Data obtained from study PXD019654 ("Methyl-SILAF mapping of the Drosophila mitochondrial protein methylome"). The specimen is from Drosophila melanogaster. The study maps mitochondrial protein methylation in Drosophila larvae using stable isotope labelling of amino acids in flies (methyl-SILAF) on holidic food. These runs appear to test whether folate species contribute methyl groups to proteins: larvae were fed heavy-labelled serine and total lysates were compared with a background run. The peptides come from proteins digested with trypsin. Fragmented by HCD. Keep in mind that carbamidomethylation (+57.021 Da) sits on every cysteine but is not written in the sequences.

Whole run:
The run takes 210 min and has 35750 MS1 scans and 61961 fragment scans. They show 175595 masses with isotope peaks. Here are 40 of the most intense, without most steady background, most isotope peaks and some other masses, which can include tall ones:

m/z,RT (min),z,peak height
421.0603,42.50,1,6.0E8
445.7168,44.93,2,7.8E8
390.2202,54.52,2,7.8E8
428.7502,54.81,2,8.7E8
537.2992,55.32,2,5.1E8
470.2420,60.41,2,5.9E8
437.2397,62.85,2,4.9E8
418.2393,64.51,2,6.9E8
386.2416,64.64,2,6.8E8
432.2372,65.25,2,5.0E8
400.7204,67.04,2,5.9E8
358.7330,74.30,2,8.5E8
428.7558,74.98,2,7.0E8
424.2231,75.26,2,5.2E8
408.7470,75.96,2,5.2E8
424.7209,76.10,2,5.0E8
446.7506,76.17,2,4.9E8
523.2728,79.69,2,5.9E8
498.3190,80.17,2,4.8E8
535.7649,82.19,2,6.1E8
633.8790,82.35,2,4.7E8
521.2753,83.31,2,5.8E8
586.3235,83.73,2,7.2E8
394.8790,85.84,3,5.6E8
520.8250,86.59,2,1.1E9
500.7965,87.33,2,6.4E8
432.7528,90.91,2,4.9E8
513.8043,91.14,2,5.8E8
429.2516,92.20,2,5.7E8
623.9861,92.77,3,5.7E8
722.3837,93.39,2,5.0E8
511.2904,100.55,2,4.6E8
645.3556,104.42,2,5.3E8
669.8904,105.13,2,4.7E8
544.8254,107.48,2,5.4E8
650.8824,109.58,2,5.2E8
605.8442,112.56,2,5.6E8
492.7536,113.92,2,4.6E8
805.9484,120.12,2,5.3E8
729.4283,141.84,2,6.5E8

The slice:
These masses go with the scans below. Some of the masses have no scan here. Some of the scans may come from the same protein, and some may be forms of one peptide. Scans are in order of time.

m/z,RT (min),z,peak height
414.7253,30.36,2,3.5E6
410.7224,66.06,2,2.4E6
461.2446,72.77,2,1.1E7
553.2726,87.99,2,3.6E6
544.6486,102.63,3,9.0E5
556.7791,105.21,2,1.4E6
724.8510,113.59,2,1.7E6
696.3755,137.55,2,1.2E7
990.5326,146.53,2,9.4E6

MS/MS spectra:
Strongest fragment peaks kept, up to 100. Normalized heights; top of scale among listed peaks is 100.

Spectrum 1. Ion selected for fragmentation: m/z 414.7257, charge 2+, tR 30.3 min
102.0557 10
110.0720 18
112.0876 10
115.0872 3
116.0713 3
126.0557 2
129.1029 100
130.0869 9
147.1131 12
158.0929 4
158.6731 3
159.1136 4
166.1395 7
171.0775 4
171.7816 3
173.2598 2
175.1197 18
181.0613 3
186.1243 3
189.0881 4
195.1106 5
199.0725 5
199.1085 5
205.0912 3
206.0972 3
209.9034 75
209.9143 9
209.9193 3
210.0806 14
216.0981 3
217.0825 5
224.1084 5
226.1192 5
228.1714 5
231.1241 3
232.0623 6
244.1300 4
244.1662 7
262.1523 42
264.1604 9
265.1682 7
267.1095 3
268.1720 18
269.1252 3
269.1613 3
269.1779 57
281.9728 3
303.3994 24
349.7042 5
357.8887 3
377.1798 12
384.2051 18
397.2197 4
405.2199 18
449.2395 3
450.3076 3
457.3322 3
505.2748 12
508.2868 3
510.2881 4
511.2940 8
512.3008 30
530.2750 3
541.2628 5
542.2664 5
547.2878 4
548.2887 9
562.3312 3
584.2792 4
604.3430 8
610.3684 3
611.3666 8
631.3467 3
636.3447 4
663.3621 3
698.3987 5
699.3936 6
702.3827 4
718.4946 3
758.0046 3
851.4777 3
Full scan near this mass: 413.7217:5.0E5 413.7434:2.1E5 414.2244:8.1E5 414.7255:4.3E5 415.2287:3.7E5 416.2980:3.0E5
Rank 1: not identified

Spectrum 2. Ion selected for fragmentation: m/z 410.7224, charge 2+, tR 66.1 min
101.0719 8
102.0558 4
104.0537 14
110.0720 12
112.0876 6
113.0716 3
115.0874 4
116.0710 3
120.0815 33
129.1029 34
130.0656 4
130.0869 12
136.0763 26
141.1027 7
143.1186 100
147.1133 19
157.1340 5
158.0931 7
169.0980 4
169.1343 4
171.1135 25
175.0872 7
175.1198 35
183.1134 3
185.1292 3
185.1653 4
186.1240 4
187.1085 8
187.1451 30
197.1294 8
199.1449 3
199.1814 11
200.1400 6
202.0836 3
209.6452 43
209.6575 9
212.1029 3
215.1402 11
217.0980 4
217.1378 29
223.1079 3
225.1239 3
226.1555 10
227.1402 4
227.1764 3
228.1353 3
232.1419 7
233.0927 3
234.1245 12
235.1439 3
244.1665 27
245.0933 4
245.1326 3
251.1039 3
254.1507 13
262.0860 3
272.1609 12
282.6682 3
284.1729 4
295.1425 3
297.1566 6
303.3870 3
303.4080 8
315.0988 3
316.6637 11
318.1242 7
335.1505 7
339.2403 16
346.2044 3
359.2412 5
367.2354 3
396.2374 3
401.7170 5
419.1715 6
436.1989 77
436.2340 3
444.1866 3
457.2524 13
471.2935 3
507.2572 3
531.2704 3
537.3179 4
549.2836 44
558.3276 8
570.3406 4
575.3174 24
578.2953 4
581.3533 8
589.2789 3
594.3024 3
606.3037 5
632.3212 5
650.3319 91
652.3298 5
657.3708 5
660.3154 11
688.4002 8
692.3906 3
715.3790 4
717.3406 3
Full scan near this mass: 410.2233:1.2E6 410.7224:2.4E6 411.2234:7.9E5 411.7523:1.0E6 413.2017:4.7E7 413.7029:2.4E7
Rank 1: GLTLTCR - high, 90%
From: GH03273p (CG8128, Q961V9)
Fragment assignments: 143.1186 [a2], 650.3319 [y5], 436.1989 [y3], 549.2836 [y4], 175.1198 [y1], 187.1451 [internal LT-28], 244.1665 [a3], 171.1135 [b2], 254.1507 [b3-18], 272.1609 [b3], 316.6637 [y5-18^2], 215.1402 [internal LT], 197.1294 [internal LT-18], 158.0931 [y1-17], 318.1242 [y2-17], 335.1505 [y2], 112.0876 [immonium R-17], 419.1715 [y3-17], 632.3212 [y5-18], 401.7170 [parent-18^2], 367.2354 [b4-18], 262.0860 [internal TC], 531.2704 [y4-18]

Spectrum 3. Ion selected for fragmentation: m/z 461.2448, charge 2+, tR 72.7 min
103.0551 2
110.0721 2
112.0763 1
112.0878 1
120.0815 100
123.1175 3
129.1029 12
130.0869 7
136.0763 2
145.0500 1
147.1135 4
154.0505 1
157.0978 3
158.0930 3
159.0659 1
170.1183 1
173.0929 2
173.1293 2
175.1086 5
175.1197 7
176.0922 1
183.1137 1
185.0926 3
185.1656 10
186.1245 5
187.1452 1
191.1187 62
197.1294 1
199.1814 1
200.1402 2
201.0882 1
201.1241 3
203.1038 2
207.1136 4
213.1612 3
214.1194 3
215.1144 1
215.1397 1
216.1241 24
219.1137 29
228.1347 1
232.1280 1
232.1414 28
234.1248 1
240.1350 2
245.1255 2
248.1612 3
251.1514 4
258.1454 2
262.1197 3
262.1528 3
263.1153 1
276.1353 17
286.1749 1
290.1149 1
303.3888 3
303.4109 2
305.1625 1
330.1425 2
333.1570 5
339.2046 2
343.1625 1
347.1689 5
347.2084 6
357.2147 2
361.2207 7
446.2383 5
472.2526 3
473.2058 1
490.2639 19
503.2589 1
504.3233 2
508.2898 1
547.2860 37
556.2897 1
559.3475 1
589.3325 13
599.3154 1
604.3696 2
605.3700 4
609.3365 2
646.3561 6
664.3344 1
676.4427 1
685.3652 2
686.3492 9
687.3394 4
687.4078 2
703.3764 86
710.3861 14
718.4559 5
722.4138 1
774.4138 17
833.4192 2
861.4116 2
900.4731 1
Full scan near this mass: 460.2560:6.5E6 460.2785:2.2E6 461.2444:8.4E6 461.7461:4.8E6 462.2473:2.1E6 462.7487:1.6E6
Rank 1: FAGVTVDGR - very high, 99%
From: GH03273p (CG8128, Q961V9)
Fragment assignments: 120.0815 [immonium F], 703.3764 [y7], 191.1187 [a2], 547.2860 [y5], 219.1137 [b2], 232.1414 [y2], 276.1353 [b3], 774.4138 [y8], 129.1029 [internal GV-28], 686.3492 [y7-17], 175.1197 [y1], 646.3561 [y6], 446.2383 [y4], 347.1689 [y3], 157.0978 [internal GV], 158.0930 [y1-17], 201.1241 [internal VT], 330.1425 [y3-17], 685.3652 [y7-18], 173.1293 [internal VT-28], 258.1454 [internal GVT], 357.2147 [internal GVTV], 240.1350 [internal GVT-18], 112.0878 [immonium R-17], 228.1347 [internal AGV], 183.1137 [internal VT-18], 215.1144 [y2-17]

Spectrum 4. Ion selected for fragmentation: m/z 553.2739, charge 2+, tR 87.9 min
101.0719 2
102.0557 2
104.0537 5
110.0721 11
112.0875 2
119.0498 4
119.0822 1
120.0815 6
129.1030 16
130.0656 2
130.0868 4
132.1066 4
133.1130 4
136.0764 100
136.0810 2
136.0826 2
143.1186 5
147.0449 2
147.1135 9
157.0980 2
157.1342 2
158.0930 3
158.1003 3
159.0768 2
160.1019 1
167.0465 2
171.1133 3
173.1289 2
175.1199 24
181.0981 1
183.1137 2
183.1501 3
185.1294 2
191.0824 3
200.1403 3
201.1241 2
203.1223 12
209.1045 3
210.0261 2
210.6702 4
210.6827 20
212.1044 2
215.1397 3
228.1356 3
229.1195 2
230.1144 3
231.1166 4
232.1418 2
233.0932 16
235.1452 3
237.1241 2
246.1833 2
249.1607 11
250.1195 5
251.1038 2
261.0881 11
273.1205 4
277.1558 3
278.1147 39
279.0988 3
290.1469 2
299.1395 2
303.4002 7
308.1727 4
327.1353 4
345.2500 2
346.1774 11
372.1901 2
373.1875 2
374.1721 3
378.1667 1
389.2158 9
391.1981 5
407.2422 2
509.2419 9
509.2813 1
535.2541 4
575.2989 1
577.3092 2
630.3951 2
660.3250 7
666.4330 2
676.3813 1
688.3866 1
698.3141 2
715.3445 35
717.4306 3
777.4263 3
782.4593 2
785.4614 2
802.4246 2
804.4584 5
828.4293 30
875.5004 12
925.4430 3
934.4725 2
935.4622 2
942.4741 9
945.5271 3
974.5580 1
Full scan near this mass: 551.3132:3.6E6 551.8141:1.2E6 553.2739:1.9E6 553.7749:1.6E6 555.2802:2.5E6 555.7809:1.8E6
Rank 1: YNLYYVDR - very high, 99%
From: GH03273p (CG8128, Q961V9)
Fragment assignments: 136.0764 [immonium Y], 278.1147 [b2], 715.3445 [y5], 828.4293 [y6], 175.1199 [y1], 249.1607 [internal LY-28], 261.0881 [b2-17], 942.4741 [y7], 389.2158 [y3], 391.1981 [b3], 250.1195 [a2], 327.1353 [internal YY], 535.2541 [y4-17], 273.1205 [y2-17], 228.1356 [internal NL], 200.1403 [internal NL-28], 277.1558 [internal LY], 925.4430 [y7-17], 158.0930 [y1-17], 374.1721 [b3-17], 290.1469 [y2], 112.0875 [immonium R-17], 299.1395 [internal YY-28], 372.1901 [y3-17], 698.3141 [y5-17], 373.1875 [b3-18], 378.1667 [internal YVD]

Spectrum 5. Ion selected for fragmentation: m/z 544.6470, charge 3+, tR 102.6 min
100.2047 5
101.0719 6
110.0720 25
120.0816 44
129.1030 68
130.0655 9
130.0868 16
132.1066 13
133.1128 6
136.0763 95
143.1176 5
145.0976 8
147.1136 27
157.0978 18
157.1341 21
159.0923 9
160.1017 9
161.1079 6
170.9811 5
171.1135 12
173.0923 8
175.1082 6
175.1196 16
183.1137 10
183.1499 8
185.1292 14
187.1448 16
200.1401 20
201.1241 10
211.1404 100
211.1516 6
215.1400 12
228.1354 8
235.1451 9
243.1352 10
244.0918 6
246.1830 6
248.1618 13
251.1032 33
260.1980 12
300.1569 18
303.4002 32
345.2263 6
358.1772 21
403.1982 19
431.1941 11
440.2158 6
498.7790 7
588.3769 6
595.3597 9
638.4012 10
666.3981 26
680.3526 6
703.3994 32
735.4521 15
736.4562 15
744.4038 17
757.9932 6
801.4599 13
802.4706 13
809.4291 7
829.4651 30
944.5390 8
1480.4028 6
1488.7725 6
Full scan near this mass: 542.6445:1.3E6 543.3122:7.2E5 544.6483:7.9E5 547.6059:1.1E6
Rank 1: LDRPIAYVDQTLVK selected as M+1 - very high, 99%
From: Lipid storage droplets surface-binding protein 2 (Lsd-2, Q9VXY7)
Fragment assignments: 136.0763 [immonium Y], 129.1030 [y1-18], 703.3994 [y6], 829.4651 [b7], 147.1136 [y1], 666.3981 [b6], 130.0868 [y1-17], 802.4706 [y7], 638.4012 [a6], 201.1241 [a2], 595.3597 [b5], 101.0719 [immonium Q], 588.3769 [y5], 246.1830 [y2]

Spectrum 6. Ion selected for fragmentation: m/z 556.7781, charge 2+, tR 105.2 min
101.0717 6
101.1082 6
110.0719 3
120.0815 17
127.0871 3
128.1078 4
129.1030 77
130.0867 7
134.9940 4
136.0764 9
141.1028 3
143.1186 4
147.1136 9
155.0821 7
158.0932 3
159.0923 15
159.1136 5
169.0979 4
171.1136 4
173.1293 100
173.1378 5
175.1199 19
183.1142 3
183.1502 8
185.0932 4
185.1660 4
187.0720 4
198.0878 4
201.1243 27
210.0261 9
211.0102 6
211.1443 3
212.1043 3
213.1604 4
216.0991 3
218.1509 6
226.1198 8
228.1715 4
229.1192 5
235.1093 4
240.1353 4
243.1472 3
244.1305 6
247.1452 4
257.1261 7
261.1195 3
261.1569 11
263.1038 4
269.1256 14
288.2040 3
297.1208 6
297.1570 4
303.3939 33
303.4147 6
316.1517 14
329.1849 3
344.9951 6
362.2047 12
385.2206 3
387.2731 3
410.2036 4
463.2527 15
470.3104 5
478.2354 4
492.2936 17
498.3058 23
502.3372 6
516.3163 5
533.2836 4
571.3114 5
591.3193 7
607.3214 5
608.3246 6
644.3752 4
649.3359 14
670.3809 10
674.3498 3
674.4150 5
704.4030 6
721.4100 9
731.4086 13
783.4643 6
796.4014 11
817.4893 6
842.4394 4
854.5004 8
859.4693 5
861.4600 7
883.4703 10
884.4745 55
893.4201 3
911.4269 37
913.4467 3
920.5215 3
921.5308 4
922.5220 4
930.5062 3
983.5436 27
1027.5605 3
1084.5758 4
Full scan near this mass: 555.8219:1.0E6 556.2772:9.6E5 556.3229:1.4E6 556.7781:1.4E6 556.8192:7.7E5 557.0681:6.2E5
Rank 1: SLDFWTTNK selected as M+1 - very high, 99%
From: GH03273p (CG8128, Q961V9)
Fragment assignments: 173.1293 [a2], 129.1030 [y1-18], 911.4269 [y7], 201.1243 [b2], 120.0815 [immonium F], 463.2527 [y4], 159.0923 [immonium W], 649.3359 [y5], 316.1517 [b3], 362.2047 [y3], 796.4014 [y6], 261.1569 [y2], 147.1136 [y1], 130.0867 [y1-17], 101.1082 [immonium K], 244.1305 [y2-17], 893.4201 [y7-18], 243.1472 [y2-18], 183.1142 [b2-18]

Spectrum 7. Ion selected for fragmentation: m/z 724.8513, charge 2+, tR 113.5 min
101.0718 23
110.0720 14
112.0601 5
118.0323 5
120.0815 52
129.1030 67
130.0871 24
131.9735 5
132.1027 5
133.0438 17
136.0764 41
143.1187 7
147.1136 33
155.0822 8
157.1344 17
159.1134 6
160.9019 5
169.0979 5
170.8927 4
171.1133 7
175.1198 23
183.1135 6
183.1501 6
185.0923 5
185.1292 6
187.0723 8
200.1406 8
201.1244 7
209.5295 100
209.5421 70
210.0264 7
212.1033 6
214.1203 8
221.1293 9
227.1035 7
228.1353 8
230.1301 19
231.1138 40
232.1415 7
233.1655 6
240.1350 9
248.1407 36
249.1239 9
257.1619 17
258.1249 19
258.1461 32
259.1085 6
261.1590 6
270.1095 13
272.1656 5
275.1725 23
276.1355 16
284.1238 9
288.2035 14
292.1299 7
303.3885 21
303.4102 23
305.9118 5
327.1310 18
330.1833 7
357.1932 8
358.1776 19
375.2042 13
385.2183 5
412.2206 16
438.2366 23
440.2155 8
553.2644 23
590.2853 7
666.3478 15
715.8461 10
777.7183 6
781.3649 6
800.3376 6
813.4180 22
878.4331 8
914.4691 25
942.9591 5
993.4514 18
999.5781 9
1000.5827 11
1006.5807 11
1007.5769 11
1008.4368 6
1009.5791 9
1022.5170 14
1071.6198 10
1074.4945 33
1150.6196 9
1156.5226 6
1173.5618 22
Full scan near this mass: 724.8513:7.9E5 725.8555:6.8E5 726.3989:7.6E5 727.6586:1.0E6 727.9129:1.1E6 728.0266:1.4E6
Rank 1: QFVCTFLDYQK - very high, 99%
From: GH03273p (CG8128, Q961V9)
Fragment assignments: 129.1030 [y1-18], 120.0815 [immonium F], 136.0764 [immonium Y], 248.1407 [a2], 1074.4945 [y8], 147.1136 [y1], 258.1461 [y2-17], 914.4691 [y7], 130.0871 [y1-17], 275.1725 [y2], 553.2644 [y4], 438.2366 [y3], 101.0718 [a1], 1173.5618 [y9], 813.4180 [y6], 358.1776 [b3-17], 258.1249 [b2-18], 993.4514 [b8-18], 257.1619 [y2-18], 133.0438 [immonium C(cam)], 276.1355 [b2], 666.3478 [y5], 375.2042 [b3], 715.8461 [parent-18^2], 357.1932 [b3-18], 878.4331 [b7-18], 1156.5226 [b9-18], 259.1085 [b2-17]

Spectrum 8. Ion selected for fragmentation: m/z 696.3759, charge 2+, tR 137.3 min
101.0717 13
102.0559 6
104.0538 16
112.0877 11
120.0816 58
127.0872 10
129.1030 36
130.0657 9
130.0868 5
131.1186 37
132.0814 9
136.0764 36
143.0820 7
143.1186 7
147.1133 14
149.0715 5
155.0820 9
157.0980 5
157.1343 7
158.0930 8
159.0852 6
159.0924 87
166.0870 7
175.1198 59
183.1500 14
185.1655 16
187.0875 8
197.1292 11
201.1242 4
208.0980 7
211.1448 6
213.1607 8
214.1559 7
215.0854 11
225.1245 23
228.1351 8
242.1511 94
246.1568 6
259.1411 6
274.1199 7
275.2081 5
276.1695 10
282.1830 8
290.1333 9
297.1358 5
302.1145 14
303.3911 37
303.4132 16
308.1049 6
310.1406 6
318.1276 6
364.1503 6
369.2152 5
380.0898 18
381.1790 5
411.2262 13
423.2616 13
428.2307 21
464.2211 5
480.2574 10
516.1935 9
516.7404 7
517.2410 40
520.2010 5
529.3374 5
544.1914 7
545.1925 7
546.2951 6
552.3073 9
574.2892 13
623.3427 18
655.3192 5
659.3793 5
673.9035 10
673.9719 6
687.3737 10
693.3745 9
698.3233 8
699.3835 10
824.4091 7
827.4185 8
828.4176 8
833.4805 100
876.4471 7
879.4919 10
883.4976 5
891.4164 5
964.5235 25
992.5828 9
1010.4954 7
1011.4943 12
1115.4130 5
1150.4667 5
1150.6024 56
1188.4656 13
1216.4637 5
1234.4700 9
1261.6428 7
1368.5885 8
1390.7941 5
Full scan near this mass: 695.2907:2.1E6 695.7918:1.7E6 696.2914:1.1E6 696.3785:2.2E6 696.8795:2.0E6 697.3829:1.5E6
Rank 1: IQWMPIAEYLK - very high, 99%
From: GH03273p (CG8128, Q961V9)
Fragment assignments: 833.4805 [y7], 242.1511 [b2], 159.0924 [immonium W], 1150.6024 [y9], 129.1030 [y1-18], 136.0764 [immonium Y], 964.5235 [y8], 225.1245 [b2-17], 428.2307 [b3], 623.3427 [y5], 104.0538 [immonium M], 147.1133 [y1], 101.0717 [immonium Q], 411.2262 [internal PIAE], 574.2892 [internal PIAEY], 423.2616 [y3], 687.3737 [parent-18^2], 552.3073 [y4], 282.1830 [internal PIA], 214.1559 [a2], 1261.6428 [y10-17], 364.1503 [internal AEY], 102.0559 [immonium E], 130.0868 [y1-17]

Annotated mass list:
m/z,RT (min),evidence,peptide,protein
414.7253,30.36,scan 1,no label,-
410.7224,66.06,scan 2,GLTLTCR,GH03273p (Q961V9)
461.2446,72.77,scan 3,FAGVTVDGR,GH03273p (Q961V9)
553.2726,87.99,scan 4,YNLYYVDR,GH03273p (Q961V9)
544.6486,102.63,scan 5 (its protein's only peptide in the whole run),LDRPIAYVDQTLVK selected as M+1,Lsd-2 (rests on one peptide)
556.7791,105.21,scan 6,SLDFWTTNK selected as M+1,GH03273p (Q961V9)
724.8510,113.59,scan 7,QFVCTFLDYQK,GH03273p (Q961V9)
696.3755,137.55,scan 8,IQWMPIAEYLK,GH03273p (Q961V9)
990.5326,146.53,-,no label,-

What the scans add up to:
- Scans 2, 3, 4, 6, 7 and 8: 6 peptides of GH03273p (CG8128, Q961V9). These scans cover residues 74-82, 98-106, 262-272, 282-292, 294-300 and 311-318 of its 330 residues.